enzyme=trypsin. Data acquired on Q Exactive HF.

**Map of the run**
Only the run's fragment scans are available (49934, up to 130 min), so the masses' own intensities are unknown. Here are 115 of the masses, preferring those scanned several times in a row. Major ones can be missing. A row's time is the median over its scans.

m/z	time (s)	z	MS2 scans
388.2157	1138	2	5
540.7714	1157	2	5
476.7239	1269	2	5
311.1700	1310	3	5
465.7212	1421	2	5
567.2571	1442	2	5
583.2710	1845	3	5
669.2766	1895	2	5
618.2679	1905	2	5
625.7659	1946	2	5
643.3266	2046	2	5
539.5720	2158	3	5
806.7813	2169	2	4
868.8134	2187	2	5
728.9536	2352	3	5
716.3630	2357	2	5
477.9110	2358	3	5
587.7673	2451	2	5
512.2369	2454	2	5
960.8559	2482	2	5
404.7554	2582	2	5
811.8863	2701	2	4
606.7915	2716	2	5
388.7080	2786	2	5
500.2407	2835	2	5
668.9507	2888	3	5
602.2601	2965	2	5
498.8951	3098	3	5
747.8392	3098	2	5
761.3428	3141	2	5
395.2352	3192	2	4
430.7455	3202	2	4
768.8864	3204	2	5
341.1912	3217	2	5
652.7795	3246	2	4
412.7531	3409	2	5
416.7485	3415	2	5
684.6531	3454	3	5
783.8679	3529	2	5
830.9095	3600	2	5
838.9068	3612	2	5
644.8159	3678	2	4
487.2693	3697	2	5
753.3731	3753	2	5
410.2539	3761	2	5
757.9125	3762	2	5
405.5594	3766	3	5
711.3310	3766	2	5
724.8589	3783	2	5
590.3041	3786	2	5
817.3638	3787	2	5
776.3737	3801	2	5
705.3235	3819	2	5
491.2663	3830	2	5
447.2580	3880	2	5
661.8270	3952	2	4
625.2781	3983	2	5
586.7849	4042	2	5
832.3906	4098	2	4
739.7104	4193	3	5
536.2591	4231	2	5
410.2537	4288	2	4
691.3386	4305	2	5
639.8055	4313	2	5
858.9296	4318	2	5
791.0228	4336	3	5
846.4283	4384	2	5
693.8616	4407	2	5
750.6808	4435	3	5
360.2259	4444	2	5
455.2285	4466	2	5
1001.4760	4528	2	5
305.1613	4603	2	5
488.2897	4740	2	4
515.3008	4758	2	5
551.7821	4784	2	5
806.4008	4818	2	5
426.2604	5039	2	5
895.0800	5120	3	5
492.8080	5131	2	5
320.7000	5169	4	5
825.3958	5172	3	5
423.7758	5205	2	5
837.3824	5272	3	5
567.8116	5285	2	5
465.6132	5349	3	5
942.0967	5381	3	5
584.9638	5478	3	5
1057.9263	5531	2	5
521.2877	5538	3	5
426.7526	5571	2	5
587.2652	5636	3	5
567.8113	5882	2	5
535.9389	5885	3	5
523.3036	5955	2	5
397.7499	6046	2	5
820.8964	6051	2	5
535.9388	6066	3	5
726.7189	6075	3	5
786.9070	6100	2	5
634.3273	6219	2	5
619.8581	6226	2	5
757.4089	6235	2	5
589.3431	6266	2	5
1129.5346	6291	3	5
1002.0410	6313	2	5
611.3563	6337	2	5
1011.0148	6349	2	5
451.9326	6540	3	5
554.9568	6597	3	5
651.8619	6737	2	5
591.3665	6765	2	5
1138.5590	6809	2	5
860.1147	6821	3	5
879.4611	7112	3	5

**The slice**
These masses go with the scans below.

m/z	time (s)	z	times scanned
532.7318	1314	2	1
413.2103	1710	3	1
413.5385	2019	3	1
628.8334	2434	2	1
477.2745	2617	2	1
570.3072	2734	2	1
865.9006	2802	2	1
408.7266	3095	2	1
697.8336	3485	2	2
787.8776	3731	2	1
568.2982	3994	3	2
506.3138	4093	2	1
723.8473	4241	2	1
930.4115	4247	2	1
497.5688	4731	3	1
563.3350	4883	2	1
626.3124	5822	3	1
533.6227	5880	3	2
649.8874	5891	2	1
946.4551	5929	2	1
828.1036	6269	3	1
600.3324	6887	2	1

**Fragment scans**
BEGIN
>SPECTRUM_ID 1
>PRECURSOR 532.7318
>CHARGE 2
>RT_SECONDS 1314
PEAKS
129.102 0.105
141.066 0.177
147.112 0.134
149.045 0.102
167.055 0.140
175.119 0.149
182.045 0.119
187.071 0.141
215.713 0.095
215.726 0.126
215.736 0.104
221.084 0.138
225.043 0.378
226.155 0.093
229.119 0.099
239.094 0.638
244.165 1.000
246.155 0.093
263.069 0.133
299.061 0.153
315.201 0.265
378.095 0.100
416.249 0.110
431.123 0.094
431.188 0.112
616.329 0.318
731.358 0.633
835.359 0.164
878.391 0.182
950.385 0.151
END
Fragment annotation: [(129.102, "y1-H2O"), (147.112, "y1"), (187.071, "b2"), (226.155, "y2-H2O"), (244.165, "y2"), (263.069, "int. DM[Oxidation]"), (315.201, "y3"), (378.095, "int. DM[Oxidation]D"), (416.249, "y4"), (431.123, "b4-H2O"), (431.188, "y8-NH3^2+"), (616.329, "y6"), (731.358, "y7"), (878.391, "y8")]
Proposed peptide: ADM[Oxidation]DAETAPK, secure

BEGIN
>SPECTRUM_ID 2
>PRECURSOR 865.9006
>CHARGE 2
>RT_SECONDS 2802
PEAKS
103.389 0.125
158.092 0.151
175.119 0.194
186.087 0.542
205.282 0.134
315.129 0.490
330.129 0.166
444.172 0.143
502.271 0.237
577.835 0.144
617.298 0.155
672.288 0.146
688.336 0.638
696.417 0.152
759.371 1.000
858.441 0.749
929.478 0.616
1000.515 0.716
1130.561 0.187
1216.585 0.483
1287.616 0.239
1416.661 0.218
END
Fragment annotation: [(158.092, "a2"), (175.119, "y1"), (186.087, "b2"), (315.129, "b3"), (330.129, "int. AEE"), (444.172, "b4"), (502.271, "y4"), (617.298, "y5"), (688.336, "y6"), (759.371, "y7"), (858.441, "y8"), (929.478, "y9"), (1000.515, "y10"), (1216.585, "y12"), (1287.616, "y13"), (1416.661, "y14")]
Proposed peptide: NAEEASEAAVAADQQAR, secure

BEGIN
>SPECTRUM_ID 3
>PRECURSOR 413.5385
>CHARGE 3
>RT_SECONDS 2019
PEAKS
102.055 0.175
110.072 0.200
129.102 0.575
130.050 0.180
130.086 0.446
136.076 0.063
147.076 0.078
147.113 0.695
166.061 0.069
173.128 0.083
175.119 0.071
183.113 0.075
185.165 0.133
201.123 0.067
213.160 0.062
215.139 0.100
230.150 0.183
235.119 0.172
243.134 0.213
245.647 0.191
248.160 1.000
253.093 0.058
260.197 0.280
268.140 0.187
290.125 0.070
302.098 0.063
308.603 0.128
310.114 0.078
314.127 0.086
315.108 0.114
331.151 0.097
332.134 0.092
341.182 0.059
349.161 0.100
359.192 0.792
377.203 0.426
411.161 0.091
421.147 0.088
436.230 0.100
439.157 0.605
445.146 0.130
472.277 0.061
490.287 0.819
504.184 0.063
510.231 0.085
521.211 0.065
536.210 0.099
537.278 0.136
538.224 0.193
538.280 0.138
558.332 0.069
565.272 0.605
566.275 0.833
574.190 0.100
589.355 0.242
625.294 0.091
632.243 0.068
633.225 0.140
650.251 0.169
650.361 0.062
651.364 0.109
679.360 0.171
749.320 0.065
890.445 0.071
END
Fragment annotation: [(102.055, "imm(E)"), (110.072, "imm(H)"), (129.102, "y1-H2O"), (130.086, "y1-NH3"), (147.113, "y1"), (185.165, "int. VI-CO"), (213.160, "int. VI"), (215.139, "int. IE-CO"), (230.150, "y2-H2O"), (235.119, "int. PH"), (243.134, "int. IE"), (245.647, "y4^2+"), (248.160, "y2"), (253.093, "int. HN[Deamidated]"), (302.098, "int. N[Deamidated]GE"), (310.114, "int. HN[Deamidated]G"), (331.151, "b3-H2O"), (332.134, "b3-NH3"), (349.161, "b3"), (359.192, "y3-H2O"), (377.203, "y3"), (439.157, "int. HN[Deamidated]GE"), (472.277, "y4-H2O"), (490.287, "y4"), (504.184, "b5-NH3"), (521.211, "b5"), (536.210, "int. PHN[Deamidated]GE"), (589.355, "y5"), (632.243, "b6-H2O"), (633.225, "b6-NH3"), (650.251, "b6"), (749.320, "b7"), (890.445, "y8")]
Proposed peptide: NPHN[Deamidated]GEVIETK, probable

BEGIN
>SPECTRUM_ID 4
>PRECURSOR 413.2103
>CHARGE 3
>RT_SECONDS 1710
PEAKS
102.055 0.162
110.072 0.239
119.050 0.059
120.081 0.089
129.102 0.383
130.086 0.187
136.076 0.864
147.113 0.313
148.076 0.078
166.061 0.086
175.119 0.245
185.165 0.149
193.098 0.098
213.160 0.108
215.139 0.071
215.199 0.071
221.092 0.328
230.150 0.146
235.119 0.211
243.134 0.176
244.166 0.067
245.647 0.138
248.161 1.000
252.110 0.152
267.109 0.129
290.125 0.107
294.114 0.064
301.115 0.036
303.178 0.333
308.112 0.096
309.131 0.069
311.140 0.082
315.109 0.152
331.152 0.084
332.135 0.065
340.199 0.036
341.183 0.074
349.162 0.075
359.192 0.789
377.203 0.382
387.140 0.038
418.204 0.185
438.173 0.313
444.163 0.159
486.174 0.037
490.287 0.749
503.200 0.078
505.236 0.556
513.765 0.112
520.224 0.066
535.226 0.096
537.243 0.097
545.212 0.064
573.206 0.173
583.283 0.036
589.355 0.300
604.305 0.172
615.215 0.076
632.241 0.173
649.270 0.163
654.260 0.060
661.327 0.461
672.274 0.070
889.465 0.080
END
Against scan 3, the neutral mass is about 0.98 Da lighter. Shared peaks include scan 3's b3, y1, y2, y3, y4, y4^2+ and y5. Moved by the same mass: that scan's b5 to 520.224, b6 to 649.270, y8 to 889.465.
Fragment annotation: [(102.055, "imm(E)"), (110.072, "imm(H)"), (129.102, "y1-H2O"), (130.086, "y1-NH3"), (147.113, "y1"), (185.165, "int. VI-CO"), (213.160, "int. VI"), (215.139, "int. IE-CO"), (230.150, "y2-H2O"), (235.119, "int. PH"), (243.134, "int. IE"), (245.647, "y4^2+"), (248.161, "y2"), (252.110, "int. HN"), (301.115, "int. NGE"), (309.131, "int. HNG"), (331.152, "b3-H2O"), (332.135, "b3-NH3"), (349.162, "b3"), (359.192, "y3-H2O"), (377.203, "y3"), (438.173, "int. HNGE"), (490.287, "y4"), (503.200, "b5-NH3"), (513.765, "y9^2+"), (520.224, "b5"), (535.226, "int. PHNGE"), (589.355, "y5"), (632.241, "b6-NH3"), (649.270, "b6"), (889.465, "y8")]
Proposed peptide: NPHNGEVIETK, secure
Further peaks fit a co-eluting peptide: YGVSDGAR, charge 2, m/z 412.70; its peaks: y1 175.119, b2 221.092, y3 303.178, y4 418.204, y5 505.236, y6 604.305, y7 661.327

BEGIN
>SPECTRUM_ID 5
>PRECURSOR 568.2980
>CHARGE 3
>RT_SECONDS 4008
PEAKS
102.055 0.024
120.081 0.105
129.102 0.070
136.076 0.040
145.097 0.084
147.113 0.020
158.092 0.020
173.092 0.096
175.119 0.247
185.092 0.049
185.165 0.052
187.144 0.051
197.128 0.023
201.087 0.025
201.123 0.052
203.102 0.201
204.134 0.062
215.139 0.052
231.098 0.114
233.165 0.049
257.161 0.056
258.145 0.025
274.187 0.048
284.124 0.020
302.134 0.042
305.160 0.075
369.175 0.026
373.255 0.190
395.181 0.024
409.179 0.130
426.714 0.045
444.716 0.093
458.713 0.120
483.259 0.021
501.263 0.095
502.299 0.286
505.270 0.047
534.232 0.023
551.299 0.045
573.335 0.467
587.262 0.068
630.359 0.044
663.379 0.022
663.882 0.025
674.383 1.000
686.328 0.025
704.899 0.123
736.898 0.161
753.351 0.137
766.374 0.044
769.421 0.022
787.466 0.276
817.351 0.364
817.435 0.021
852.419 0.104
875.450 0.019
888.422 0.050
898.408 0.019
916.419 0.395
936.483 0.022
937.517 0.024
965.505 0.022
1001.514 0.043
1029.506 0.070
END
Fragment annotation: [(102.055, "imm(E)"), (145.097, "int. TA-CO"), (158.092, "y1-NH3"), (173.092, "int. TA"), (175.119, "y1"), (187.144, "int. IT-CO"), (197.128, "int. IT-H2O"), (201.087, "int. AE"), (203.102, "a2"), (215.139, "int. IT"), (231.098, "b2"), (257.161, "y2-NH3"), (274.187, "y2"), (284.124, "int. PGE"), (302.134, "int. TAE"), (373.255, "y3"), (409.179, "b7^2+"), (458.713, "b8^2+"), (502.299, "y4"), (534.232, "b4"), (573.335, "y5"), (663.379, "y12^2+"), (663.882, "y12^2+ isotope"), (674.383, "y6"), (704.899, "y13-CH4SO^2+"), (736.898, "y13^2+"), (753.351, "b7-CH4SO"), (787.466, "y7"), (817.351, "b7"), (852.419, "b8-CH4SO"), (888.422, "a8"), (898.408, "b8-H2O"), (916.419, "b8"), (965.505, "b9-CH4SO"), (1001.514, "a9"), (1029.506, "b9")]
Proposed peptide: TEM[Oxidation]RPGEVITAEVVR, secure

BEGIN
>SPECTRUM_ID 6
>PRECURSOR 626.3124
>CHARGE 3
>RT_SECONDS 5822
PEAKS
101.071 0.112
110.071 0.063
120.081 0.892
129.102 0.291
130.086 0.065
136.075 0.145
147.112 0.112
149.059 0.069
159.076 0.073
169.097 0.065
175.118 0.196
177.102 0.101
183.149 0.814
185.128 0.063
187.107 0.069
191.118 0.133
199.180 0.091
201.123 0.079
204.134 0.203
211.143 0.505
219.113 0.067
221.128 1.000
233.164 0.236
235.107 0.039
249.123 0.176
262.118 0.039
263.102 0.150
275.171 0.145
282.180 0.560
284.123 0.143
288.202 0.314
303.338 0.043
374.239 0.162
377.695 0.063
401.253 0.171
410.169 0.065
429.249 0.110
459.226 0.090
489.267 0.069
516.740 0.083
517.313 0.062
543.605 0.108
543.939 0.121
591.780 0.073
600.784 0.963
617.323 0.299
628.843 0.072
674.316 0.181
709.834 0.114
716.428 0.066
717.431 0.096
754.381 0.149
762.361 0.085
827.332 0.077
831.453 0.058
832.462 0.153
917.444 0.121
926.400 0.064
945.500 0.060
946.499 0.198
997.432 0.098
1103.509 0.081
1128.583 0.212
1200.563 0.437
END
Fragment annotation: [(110.071, "imm(H)"), (120.081, "imm(F)"), (129.102, "y1-H2O"), (130.086, "y1-NH3"), (136.075, "imm(Y)"), (147.112, "y1"), (169.097, "int. PA"), (183.149, "int. PL-CO"), (185.128, "int. LA"), (187.107, "y2-NH3"), (191.118, "int. AF-CO"), (204.134, "y2"), (211.143, "int. PL"), (219.113, "int. AF"), (221.128, "a2"), (249.123, "b2"), (275.171, "y3"), (282.180, "int. PLA"), (284.123, "int. PAD"), (374.239, "y4"), (377.695, "y8^2+"), (429.249, "int. FPLA"), (459.226, "y9^2+"), (489.267, "y5"), (516.740, "y10^2+"), (543.605, "y16^3+"), (543.939, "y16^3+ isotope"), (591.780, "y12-H2O^2+"), (600.784, "y12^2+"), (617.323, "y7"), (674.316, "y13^2+"), (709.834, "y14^2+"), (754.381, "y8"), (917.444, "y9"), (1103.509, "y11"), (1200.563, "y12")]
Proposed peptide: TFPLAFPADYHGADVAGK, secure

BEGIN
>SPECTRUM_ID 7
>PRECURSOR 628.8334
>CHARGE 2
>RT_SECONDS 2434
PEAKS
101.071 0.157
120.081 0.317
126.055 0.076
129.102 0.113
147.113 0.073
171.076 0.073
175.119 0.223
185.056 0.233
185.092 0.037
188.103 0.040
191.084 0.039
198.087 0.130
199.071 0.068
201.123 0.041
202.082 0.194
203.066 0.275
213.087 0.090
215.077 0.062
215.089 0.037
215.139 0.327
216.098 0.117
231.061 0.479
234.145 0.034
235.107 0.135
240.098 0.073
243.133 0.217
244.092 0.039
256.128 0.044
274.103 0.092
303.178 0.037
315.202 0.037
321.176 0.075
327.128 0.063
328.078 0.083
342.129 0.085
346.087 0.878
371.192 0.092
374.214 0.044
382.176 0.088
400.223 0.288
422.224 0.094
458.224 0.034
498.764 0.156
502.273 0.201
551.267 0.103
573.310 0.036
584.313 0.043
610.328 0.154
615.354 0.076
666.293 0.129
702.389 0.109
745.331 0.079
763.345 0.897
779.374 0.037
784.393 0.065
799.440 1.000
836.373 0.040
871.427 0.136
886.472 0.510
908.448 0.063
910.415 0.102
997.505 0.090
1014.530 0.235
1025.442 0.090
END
Fragment annotation: [(101.071, "imm(Q)"), (175.119, "y1"), (215.139, "a2"), (243.133, "b2"), (371.192, "b3"), (374.214, "y3"), (400.223, "y7^2+"), (458.224, "b4"), (498.764, "y9-H2O^2+"), (502.273, "y4"), (615.354, "y5"), (702.389, "y6"), (799.440, "y7"), (886.472, "y8"), (997.505, "y9-NH3"), (1014.530, "y9")]
Proposed peptide: LEQSPSIQQAR, secure

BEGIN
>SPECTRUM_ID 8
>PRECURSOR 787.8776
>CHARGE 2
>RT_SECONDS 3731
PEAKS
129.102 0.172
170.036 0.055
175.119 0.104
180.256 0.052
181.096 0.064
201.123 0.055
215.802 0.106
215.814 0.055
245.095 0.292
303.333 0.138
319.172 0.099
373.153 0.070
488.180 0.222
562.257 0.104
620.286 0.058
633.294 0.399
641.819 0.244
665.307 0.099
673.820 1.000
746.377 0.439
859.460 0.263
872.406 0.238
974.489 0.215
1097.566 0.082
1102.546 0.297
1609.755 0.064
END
Fragment annotation: [(175.119, "y1"), (201.123, "a2"), (245.095, "int. PM[Oxidation]"), (319.172, "y3"), (373.153, "int. PM[Oxidation]Q"), (488.180, "int. DPM[Oxidation]Q"), (562.257, "y5"), (633.294, "y6"), (641.819, "y12-CH4SO^2+"), (665.307, "y12-NH3^2+"), (673.820, "y12^2+"), (746.377, "y7"), (859.460, "y8"), (974.489, "y9"), (1102.546, "y10")]
Proposed peptide: IDPM[Oxidation]QDIIANEGSR, probable or IDP[Oxidation]MQDIIANEGSR, outside chance
These differ only in where the modification sits.

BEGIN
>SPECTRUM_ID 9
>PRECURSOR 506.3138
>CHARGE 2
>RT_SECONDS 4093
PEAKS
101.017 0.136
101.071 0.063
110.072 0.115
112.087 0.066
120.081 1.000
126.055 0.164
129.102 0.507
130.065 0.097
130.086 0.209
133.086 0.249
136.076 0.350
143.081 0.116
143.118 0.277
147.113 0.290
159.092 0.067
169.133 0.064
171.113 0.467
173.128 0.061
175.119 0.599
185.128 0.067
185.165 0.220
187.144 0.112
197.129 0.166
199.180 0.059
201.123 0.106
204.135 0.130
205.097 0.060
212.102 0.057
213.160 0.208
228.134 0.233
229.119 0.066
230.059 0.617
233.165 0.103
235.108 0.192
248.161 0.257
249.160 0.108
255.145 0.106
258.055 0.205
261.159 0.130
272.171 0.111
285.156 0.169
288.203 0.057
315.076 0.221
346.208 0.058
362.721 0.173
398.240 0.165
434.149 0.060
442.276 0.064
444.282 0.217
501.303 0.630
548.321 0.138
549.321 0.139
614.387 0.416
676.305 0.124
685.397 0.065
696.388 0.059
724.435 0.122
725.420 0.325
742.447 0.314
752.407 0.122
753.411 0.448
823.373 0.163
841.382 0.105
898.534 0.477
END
Fragment annotation: [(101.071, "imm(Q)"), (129.102, "y1-H2O"), (130.086, "y1-NH3"), (143.118, "a2"), (147.113, "y1"), (171.113, "b2"), (248.161, "y2"), (285.156, "int. GVQ"), (362.721, "y7-H2O^2+"), (398.240, "b4"), (444.282, "y4"), (501.303, "y5"), (614.387, "y6"), (724.435, "y7-H2O"), (725.420, "y7-NH3"), (742.447, "y7"), (898.534, "y9")]
Proposed peptide: IGVQIGPVTK, secure

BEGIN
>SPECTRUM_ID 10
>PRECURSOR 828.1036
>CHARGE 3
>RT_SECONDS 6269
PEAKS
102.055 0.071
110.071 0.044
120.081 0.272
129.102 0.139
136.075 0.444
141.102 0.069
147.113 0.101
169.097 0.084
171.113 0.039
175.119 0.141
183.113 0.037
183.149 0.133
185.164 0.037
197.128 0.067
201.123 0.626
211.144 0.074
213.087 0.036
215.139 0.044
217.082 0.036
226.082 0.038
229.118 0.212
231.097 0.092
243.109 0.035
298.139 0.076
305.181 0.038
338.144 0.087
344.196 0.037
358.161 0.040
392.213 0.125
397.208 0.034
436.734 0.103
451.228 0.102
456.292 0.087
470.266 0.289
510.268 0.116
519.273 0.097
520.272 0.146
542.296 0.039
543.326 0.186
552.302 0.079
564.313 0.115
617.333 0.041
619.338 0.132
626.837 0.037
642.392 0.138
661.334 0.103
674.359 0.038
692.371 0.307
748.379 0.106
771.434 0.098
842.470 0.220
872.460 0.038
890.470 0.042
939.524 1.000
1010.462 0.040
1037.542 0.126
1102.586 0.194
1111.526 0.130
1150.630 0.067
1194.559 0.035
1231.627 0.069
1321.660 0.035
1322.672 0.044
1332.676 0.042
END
Fragment annotation: [(102.055, "a1"), (110.071, "imm(H)"), (120.081, "imm(F)"), (136.075, "imm(Y)"), (141.102, "int. PA-CO"), (169.097, "int. PA"), (175.119, "y1"), (183.149, "int. PL-CO"), (197.128, "int. IT-H2O"), (201.123, "int. EV-CO"), (211.144, "int. PL"), (213.087, "int. TE-H2O"), (215.139, "int. IT"), (229.118, "int. EV"), (231.097, "int. TE"), (298.139, "int. PAE"), (338.144, "b3"), (397.208, "int. PAEV"), (436.734, "b8-H2O^2+"), (451.228, "b4"), (456.292, "y4"), (470.266, "y9^2+"), (510.268, "b9-H2O^2+"), (519.273, "b9^2+"), (543.326, "y5"), (564.313, "b5"), (617.333, "b11-H2O^2+"), (642.392, "y6"), (674.359, "b6-H2O"), (692.371, "b6"), (771.434, "y7"), (842.470, "y8"), (872.460, "b8-H2O"), (890.470, "b8"), (939.524, "y9"), (1037.542, "b9"), (1102.586, "y10"), (1150.630, "b10"), (1231.627, "y11"), (1332.676, "y12")]
Proposed peptide: EAHLIQPTFITEYPAEVSPLAR, secure

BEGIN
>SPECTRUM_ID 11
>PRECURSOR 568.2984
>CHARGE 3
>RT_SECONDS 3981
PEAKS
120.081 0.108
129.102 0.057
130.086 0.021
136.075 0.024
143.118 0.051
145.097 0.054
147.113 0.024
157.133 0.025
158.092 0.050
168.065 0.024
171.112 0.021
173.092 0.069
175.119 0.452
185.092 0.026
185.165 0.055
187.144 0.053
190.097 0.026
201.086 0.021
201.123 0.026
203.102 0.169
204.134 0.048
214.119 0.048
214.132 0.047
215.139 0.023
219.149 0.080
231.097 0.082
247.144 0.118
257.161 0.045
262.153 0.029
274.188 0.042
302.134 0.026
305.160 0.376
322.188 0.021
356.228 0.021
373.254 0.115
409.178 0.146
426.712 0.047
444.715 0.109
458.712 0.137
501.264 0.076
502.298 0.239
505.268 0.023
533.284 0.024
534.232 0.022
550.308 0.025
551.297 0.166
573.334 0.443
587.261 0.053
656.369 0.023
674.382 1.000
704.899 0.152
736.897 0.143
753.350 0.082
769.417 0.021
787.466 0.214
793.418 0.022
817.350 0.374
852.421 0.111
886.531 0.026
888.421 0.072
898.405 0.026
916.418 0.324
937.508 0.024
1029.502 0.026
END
Same precursor as scan 5 and at about the same time. Shared peaks include that scan's y1, y2, y3, y4, y5, y6, y7 and y13^2+.
Fragment annotation: [(145.097, "int. TA-CO"), (158.092, "y1-NH3"), (173.092, "int. TA"), (175.119, "y1"), (187.144, "int. IT-CO"), (201.086, "int. AE"), (203.102, "a2"), (215.139, "int. IT"), (231.097, "b2"), (257.161, "y2-NH3"), (274.188, "y2"), (302.134, "int. TAE"), (356.228, "y3-NH3"), (373.254, "y3"), (409.178, "b7^2+"), (458.712, "b8^2+"), (502.298, "y4"), (534.232, "b4"), (573.334, "y5"), (656.369, "y6-H2O"), (674.382, "y6"), (704.899, "y13-CH4SO^2+"), (736.897, "y13^2+"), (753.350, "b7-CH4SO"), (787.466, "y7"), (817.350, "b7"), (852.421, "b8-CH4SO"), (886.531, "y8"), (888.421, "a8"), (898.405, "b8-H2O"), (916.418, "b8"), (1029.502, "b9")]
Proposed peptide: TEM[Oxidation]RPGEVITAEVVR, secure

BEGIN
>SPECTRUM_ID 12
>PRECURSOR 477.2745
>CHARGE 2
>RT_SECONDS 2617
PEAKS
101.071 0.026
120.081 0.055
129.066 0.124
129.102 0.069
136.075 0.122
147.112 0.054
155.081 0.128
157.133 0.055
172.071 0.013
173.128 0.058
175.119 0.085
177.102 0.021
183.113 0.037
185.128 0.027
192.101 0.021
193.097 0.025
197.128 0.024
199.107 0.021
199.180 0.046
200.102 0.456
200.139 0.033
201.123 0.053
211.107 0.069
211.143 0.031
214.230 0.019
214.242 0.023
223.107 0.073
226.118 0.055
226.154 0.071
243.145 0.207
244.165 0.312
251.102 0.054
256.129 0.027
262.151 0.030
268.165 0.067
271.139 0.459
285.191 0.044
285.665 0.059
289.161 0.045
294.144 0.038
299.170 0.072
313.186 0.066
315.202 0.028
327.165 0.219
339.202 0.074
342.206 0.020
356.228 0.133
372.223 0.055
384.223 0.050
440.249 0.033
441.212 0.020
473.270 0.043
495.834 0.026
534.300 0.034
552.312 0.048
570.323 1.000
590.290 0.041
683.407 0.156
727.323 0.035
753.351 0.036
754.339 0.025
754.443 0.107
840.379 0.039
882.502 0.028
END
Fragment annotation: [(101.071, "a2"), (129.066, "b2"), (129.102, "y1-H2O"), (147.112, "y1"), (157.133, "int. AI-CO"), (185.128, "int. AI"), (199.107, "int. PT"), (200.102, "b3"), (211.143, "int. IP"), (226.118, "int. GAP"), (226.154, "y2-H2O"), (243.145, "a4"), (244.165, "y2"), (256.129, "int. PTG"), (271.139, "b4"), (285.665, "y6^2+"), (313.186, "int. GAAI"), (315.202, "y3"), (327.165, "int. PTGA"), (342.206, "y7^2+"), (356.228, "a5"), (372.223, "y4"), (384.223, "b5"), (473.270, "y5"), (552.312, "y6-H2O"), (570.323, "y6"), (683.407, "y7"), (754.443, "y8"), (882.502, "y10")]
Proposed peptide: AGAAIPTGAPK, secure

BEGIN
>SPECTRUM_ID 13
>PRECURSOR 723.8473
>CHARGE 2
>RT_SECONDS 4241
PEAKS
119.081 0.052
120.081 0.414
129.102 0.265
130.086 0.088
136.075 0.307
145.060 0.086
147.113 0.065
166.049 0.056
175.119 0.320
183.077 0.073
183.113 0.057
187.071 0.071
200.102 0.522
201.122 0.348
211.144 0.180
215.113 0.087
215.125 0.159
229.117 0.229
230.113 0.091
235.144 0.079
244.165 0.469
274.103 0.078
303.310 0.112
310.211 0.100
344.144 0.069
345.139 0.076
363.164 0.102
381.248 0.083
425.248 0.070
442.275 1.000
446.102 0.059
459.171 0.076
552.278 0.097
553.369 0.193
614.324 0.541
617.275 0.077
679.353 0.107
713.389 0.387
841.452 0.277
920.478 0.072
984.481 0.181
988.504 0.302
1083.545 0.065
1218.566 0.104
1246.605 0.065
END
Fragment annotation: [(120.081, "imm(F)"), (175.119, "y1"), (201.122, "a2"), (229.117, "b2"), (344.144, "b3"), (425.248, "y4-NH3"), (442.275, "y4"), (459.171, "b4"), (552.278, "y10^2+"), (614.324, "y6"), (713.389, "y7"), (841.452, "y8"), (1218.566, "y11")]
Proposed peptide: VEDDFQVGDPVAR, secure

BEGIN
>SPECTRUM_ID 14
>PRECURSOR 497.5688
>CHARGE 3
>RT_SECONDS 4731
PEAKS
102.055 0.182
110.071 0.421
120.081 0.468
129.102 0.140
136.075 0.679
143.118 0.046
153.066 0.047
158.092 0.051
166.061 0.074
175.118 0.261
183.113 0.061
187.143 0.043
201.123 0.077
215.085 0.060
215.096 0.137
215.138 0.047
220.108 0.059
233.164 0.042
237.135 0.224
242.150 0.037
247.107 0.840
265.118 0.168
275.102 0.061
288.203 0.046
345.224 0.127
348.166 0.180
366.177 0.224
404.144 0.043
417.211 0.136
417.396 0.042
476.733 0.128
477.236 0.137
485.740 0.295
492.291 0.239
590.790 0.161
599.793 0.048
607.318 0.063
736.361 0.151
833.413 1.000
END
Fragment annotation: [(102.055, "a1"), (110.071, "imm(H)"), (120.081, "imm(F)"), (136.075, "imm(Y)"), (158.092, "y1-NH3"), (175.118, "y1"), (237.135, "int. VH"), (265.118, "a2"), (275.102, "b2-H2O"), (288.203, "y2"), (345.224, "y3"), (348.166, "int. EVH-H2O"), (366.177, "int. EVH"), (404.144, "b3-H2O"), (417.211, "y7^2+"), (476.733, "y8-H2O^2+"), (477.236, "y8-H2O^2+ isotope"), (485.740, "y8^2+"), (492.291, "y4"), (590.790, "y10-H2O^2+"), (599.793, "y10^2+"), (607.318, "y5"), (736.361, "y6"), (833.413, "y7")]
Proposed peptide: EYEVHPEDFGLR, secure

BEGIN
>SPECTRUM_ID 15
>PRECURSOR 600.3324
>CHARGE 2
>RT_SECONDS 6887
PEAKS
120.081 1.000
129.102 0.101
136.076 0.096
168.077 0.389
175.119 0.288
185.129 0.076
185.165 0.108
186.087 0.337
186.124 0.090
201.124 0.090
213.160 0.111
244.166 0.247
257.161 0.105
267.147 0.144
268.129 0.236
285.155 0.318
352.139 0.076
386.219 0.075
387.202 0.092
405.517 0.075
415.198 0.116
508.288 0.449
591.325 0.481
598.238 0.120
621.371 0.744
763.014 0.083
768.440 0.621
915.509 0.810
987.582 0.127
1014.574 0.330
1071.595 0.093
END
Fragment annotation: [(120.081, "imm(F)"), (168.077, "b2-H2O"), (175.119, "y1"), (186.087, "b2"), (201.124, "int. LS"), (257.161, "a3"), (267.147, "b3-H2O"), (268.129, "b3-NH3"), (285.155, "b3"), (415.198, "b4-NH3"), (508.288, "y4"), (591.325, "prec-H2O^2+"), (621.371, "y5"), (768.440, "y6"), (915.509, "y7"), (1014.574, "y8"), (1071.595, "y9")]
Proposed peptide: QGVFFLSFVR, secure

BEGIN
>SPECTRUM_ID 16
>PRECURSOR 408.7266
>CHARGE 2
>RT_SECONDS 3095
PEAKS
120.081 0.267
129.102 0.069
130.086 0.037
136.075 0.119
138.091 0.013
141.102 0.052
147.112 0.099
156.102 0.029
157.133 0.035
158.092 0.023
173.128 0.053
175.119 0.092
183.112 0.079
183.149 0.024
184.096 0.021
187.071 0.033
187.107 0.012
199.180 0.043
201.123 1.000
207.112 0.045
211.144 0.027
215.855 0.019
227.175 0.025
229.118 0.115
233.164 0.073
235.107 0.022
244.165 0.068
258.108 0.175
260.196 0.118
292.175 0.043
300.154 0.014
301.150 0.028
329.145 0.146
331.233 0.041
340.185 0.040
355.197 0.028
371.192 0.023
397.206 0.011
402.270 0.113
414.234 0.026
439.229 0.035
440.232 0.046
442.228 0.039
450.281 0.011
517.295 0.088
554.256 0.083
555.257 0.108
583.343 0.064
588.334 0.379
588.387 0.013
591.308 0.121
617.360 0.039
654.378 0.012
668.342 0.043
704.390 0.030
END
Fragment annotation: [(129.102, "y1-H2O"), (130.086, "y1-NH3"), (147.112, "y1"), (187.071, "int. AD"), (201.123, "a2"), (229.118, "b2"), (258.108, "int. ADA"), (260.196, "y2"), (300.154, "b3"), (329.145, "int. ADAA"), (331.233, "y3"), (371.192, "int. LADA"), (402.270, "y4"), (517.295, "y5"), (588.334, "y6")]
Proposed peptide: DLADAALK, secure

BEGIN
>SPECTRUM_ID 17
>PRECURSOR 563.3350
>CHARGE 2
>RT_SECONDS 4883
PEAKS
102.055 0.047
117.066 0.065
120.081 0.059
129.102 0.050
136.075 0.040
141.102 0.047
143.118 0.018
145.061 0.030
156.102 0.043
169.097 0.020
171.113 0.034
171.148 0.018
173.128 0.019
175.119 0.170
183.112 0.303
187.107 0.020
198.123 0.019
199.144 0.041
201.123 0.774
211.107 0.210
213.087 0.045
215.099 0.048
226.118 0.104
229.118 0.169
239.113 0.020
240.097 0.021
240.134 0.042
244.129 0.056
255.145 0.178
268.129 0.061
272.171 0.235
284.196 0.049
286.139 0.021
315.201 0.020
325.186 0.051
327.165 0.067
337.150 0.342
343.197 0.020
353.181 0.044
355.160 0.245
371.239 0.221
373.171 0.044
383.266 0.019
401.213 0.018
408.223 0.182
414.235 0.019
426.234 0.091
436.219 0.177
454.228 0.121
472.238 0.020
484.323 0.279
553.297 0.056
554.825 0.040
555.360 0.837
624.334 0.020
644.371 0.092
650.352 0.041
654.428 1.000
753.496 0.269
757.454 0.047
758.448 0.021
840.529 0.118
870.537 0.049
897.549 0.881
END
Fragment annotation: [(102.055, "a1"), (117.066, "int. GS-CO"), (143.118, "int. VA-CO"), (145.061, "int. GS"), (169.097, "int. SV-H2O"), (171.113, "int. VA"), (171.148, "int. VV-CO"), (175.119, "y1"), (187.107, "int. SV"), (199.144, "int. VV"), (201.123, "a2"), (211.107, "b2-H2O"), (226.118, "int. VGS-H2O"), (229.118, "b2"), (244.129, "int. VGS"), (255.145, "y2-NH3"), (268.129, "b3-H2O"), (272.171, "y2"), (284.196, "int. VAI"), (286.139, "b3"), (343.197, "int. VGSV"), (355.160, "b4-H2O"), (371.239, "y3"), (373.171, "b4"), (383.266, "int. VVAI"), (454.228, "b5-H2O"), (472.238, "b5"), (484.323, "y4"), (553.297, "b6-H2O"), (554.825, "prec-NH3^2+"), (555.360, "y5"), (624.334, "b7-H2O"), (654.428, "y6"), (753.496, "y7"), (840.529, "y8"), (897.549, "y9")]
Proposed peptide: EVGSVVAIVPR, secure

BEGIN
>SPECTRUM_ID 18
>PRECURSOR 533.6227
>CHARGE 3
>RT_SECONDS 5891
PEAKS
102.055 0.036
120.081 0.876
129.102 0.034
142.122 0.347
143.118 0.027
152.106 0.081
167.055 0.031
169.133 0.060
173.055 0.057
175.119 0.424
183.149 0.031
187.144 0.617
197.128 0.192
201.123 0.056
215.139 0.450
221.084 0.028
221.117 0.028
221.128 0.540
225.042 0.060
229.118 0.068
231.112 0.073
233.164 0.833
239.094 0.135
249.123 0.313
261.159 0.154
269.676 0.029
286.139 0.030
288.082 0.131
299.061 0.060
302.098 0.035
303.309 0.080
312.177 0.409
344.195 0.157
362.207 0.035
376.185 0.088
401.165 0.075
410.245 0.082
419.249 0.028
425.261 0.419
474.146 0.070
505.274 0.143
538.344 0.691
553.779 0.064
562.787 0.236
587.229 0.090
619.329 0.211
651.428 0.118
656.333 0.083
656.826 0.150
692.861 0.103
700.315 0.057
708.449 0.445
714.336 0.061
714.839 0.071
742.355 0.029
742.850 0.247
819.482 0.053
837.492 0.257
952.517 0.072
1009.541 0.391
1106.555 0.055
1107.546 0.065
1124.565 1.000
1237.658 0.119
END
Fragment annotation: [(102.055, "imm(E)"), (120.081, "imm(F)"), (173.055, "int. DG"), (175.119, "y1"), (187.144, "a2"), (197.128, "b2-H2O"), (201.123, "int. ID-CO"), (215.139, "b2"), (221.128, "int. TF-CO"), (229.118, "int. ID"), (231.112, "int. TF-H2O"), (233.164, "int. FI-CO"), (249.123, "int. TF"), (261.159, "int. FI"), (269.676, "y4^2+"), (286.139, "int. IDG"), (288.082, "int. DGD"), (302.098, "int. GDE"), (312.177, "y2"), (344.195, "b3-H2O"), (362.207, "b3"), (376.185, "int. FID"), (401.165, "int. IDGD"), (410.245, "y7-H2O^2+"), (419.249, "y7^2+"), (425.261, "y3"), (505.274, "y9^2+"), (538.344, "y4"), (553.779, "y10-H2O^2+"), (562.787, "y10^2+"), (619.329, "y11^2+"), (651.428, "y5"), (692.861, "y12^2+"), (708.449, "y6"), (819.482, "y7-H2O"), (837.492, "y7"), (952.517, "y8"), (1009.541, "y9"), (1106.555, "y10-H2O"), (1107.546, "y10-NH3"), (1124.565, "y10"), (1237.658, "y11")]
Proposed peptide: ITFIDGDEGILLHR, secure

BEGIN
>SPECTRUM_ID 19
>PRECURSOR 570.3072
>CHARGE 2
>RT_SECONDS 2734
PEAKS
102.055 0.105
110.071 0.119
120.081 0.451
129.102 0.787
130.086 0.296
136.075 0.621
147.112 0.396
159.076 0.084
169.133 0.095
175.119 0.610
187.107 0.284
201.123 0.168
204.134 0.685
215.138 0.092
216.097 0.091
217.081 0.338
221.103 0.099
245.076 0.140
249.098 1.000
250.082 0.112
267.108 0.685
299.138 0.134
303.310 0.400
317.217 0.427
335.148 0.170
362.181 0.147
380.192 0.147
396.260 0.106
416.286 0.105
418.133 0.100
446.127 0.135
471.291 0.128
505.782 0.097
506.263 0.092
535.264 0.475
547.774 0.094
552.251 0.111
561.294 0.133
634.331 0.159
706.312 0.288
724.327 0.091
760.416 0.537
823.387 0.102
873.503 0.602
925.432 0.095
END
Fragment annotation: [(102.055, "a1"), (110.071, "imm(H)"), (129.102, "y1-H2O"), (130.086, "y1-NH3"), (147.112, "y1"), (187.107, "y2-NH3"), (201.123, "int. LS"), (204.134, "y2"), (216.097, "int. SQ"), (249.098, "b2-H2O"), (267.108, "b2"), (317.217, "y3"), (362.181, "b3-H2O"), (380.192, "b3"), (416.286, "y4"), (505.782, "y9^2+"), (561.294, "prec-H2O^2+"), (706.312, "b6-H2O"), (724.327, "b6"), (760.416, "y7"), (823.387, "b7"), (873.503, "y8")]
Proposed peptide: EHLSQEVLGK, secure

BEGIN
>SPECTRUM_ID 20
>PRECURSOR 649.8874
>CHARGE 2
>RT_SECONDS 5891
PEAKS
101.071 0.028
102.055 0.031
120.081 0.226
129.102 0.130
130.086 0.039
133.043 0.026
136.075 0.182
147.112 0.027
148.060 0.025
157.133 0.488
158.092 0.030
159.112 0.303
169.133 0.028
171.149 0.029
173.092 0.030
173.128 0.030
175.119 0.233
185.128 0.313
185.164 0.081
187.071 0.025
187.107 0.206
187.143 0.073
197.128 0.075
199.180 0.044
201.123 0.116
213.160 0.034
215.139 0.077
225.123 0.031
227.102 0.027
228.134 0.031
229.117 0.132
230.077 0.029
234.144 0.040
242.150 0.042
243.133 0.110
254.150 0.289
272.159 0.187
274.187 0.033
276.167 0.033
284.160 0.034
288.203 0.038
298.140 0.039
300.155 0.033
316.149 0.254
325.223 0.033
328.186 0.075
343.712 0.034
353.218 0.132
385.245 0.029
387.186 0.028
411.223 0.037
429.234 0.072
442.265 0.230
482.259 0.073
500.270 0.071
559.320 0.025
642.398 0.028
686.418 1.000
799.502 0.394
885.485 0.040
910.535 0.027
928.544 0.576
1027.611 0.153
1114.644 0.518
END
Fragment annotation: [(102.055, "imm(E)"), (157.133, "a2"), (158.092, "y1-NH3"), (159.112, "int. SV-CO"), (173.128, "int. IS-CO"), (175.119, "y1"), (185.128, "b2"), (185.164, "int. IV-CO"), (187.107, "int. SV"), (187.143, "int. TI-CO"), (197.128, "int. TI-H2O"), (201.123, "int. IS"), (213.160, "int. IV"), (215.139, "int. TI"), (225.123, "int. EL-H2O"), (229.117, "int. VE"), (243.133, "int. EL"), (254.150, "b3-H2O"), (272.159, "b3"), (274.187, "y2"), (298.140, "int. SVE-H2O"), (300.155, "int. PTT"), (316.149, "int. SVE"), (343.712, "y6^2+"), (353.218, "b4-H2O"), (429.234, "int. ISVE"), (482.259, "b5-H2O"), (500.270, "b5"), (686.418, "y6"), (799.502, "y7"), (910.535, "y8-H2O"), (928.544, "y8"), (1027.611, "y9"), (1114.644, "y10")]
Proposed peptide: AISVELPTTIVR, secure

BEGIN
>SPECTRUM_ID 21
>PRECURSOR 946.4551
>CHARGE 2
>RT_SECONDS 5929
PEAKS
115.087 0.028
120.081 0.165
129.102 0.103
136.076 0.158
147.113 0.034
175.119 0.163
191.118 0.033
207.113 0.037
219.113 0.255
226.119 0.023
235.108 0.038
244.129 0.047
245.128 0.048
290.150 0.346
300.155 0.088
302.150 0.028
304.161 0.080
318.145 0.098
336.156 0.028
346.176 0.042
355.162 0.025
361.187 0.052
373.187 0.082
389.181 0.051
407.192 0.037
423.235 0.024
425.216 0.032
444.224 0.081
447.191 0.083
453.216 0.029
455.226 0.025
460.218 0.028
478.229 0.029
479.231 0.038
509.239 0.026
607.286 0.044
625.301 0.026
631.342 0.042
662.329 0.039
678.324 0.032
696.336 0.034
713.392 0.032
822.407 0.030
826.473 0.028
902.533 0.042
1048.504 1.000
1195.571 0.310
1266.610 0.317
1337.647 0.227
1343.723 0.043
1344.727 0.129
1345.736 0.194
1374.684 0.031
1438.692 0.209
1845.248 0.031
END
Fragment annotation: [(120.081, "imm(F)"), (136.076, "imm(Y)"), (175.119, "y1"), (191.118, "a2"), (207.113, "int. AY-CO"), (219.113, "b2"), (226.119, "int. TAA-H2O"), (235.108, "int. AY"), (244.129, "int. TAA"), (245.128, "int. FP"), (290.150, "b3"), (318.145, "int. AYT-H2O"), (336.156, "int. AYT"), (355.162, "int. PEQ"), (407.192, "int. AAYT"), (423.235, "y3"), (425.216, "a4"), (453.216, "b4"), (607.286, "b6-H2O"), (625.301, "b6"), (678.324, "b7-H2O"), (696.336, "b7"), (822.407, "y7"), (1048.504, "y9"), (1195.571, "y10"), (1266.610, "y11"), (1337.647, "y12"), (1438.692, "y13")]
Proposed peptide: FAAYTAAFPEQAAEFTR picked at isotope +1, secure

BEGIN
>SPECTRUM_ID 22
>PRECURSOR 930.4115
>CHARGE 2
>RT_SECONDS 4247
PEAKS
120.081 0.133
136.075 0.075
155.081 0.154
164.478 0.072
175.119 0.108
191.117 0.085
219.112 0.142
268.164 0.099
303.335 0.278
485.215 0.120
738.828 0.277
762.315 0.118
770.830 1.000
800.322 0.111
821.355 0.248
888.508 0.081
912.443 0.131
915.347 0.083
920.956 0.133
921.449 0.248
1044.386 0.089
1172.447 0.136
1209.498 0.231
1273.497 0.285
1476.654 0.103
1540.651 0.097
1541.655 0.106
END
Fragment annotation: [(120.081, "imm(F)"), (136.075, "imm(Y)"), (155.081, "int. PG"), (175.119, "y1"), (191.117, "a2"), (219.112, "b2"), (268.164, "int. PGI"), (485.215, "y3"), (738.828, "y13-CH4SO^2+"), (762.315, "y13-NH3^2+"), (770.830, "y13^2+"), (800.322, "y6"), (821.355, "y14^2+"), (915.347, "y7"), (1044.386, "y8"), (1172.447, "y9"), (1209.498, "y10-CH4SO"), (1273.497, "y10"), (1476.654, "y13-CH4SO"), (1540.651, "y13"), (1541.655, "y13 isotope")]
Proposed peptide: FATPGITQEDAEDM[Oxidation]YR, secure

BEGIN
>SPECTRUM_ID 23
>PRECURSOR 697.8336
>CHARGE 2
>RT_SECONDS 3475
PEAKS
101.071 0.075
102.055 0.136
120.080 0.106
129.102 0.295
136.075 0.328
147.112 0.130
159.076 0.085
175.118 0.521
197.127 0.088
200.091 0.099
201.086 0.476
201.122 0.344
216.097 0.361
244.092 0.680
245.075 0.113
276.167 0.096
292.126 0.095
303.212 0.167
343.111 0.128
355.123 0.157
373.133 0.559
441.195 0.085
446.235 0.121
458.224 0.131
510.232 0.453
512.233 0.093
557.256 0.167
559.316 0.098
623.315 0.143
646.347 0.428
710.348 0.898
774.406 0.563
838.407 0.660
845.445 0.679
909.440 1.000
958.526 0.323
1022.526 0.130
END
Fragment annotation: [(101.071, "imm(Q)"), (102.055, "imm(E)"), (175.118, "y1"), (201.086, "int. AE"), (201.122, "int. SI"), (216.097, "a3"), (244.092, "b3"), (276.167, "y2"), (355.123, "b4-H2O"), (373.133, "b4"), (446.235, "y4-CH4SO"), (510.232, "y4"), (557.256, "b6"), (559.316, "y5-CH4SO"), (623.315, "y5"), (646.347, "y6-CH4SO"), (710.348, "y6"), (774.406, "y7-CH4SO"), (838.407, "y7"), (845.445, "y8-CH4SO"), (909.440, "y8"), (958.526, "y9-CH4SO"), (1022.526, "y9")]
Proposed peptide: GDAELAQSISM[Oxidation]TR, secure

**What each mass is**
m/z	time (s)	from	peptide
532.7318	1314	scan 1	ADM[Oxidation]DAETAPK
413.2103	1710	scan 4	NPHNGEVIETK
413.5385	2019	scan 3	NPHN[Deamidated]GEVIETK
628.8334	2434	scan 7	LEQSPSIQQAR
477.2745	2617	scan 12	AGAAIPTGAPK
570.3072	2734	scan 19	EHLSQEVLGK
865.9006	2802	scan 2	NAEEASEAAVAADQQAR
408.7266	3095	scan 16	DLADAALK
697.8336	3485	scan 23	GDAELAQSISM[Oxidation]TR
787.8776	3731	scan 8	IDPM[Oxidation]QDIIANEGSR (site uncertain)
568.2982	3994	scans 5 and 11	TEM[Oxidation]RPGEVITAEVVR
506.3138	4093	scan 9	IGVQIGPVTK
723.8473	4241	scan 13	VEDDFQVGDPVAR
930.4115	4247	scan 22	FATPGITQEDAEDM[Oxidation]YR
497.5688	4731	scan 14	EYEVHPEDFGLR
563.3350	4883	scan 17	EVGSVVAIVPR
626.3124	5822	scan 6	TFPLAFPADYHGADVAGK
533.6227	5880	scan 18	ITFIDGDEGILLHR
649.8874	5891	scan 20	AISVELPTTIVR
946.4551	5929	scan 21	FAAYTAAFPEQAAEFTR picked at isotope +1
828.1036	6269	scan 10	EAHLIQPTFITEYPAEVSPLAR
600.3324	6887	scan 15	QGVFFLSFVR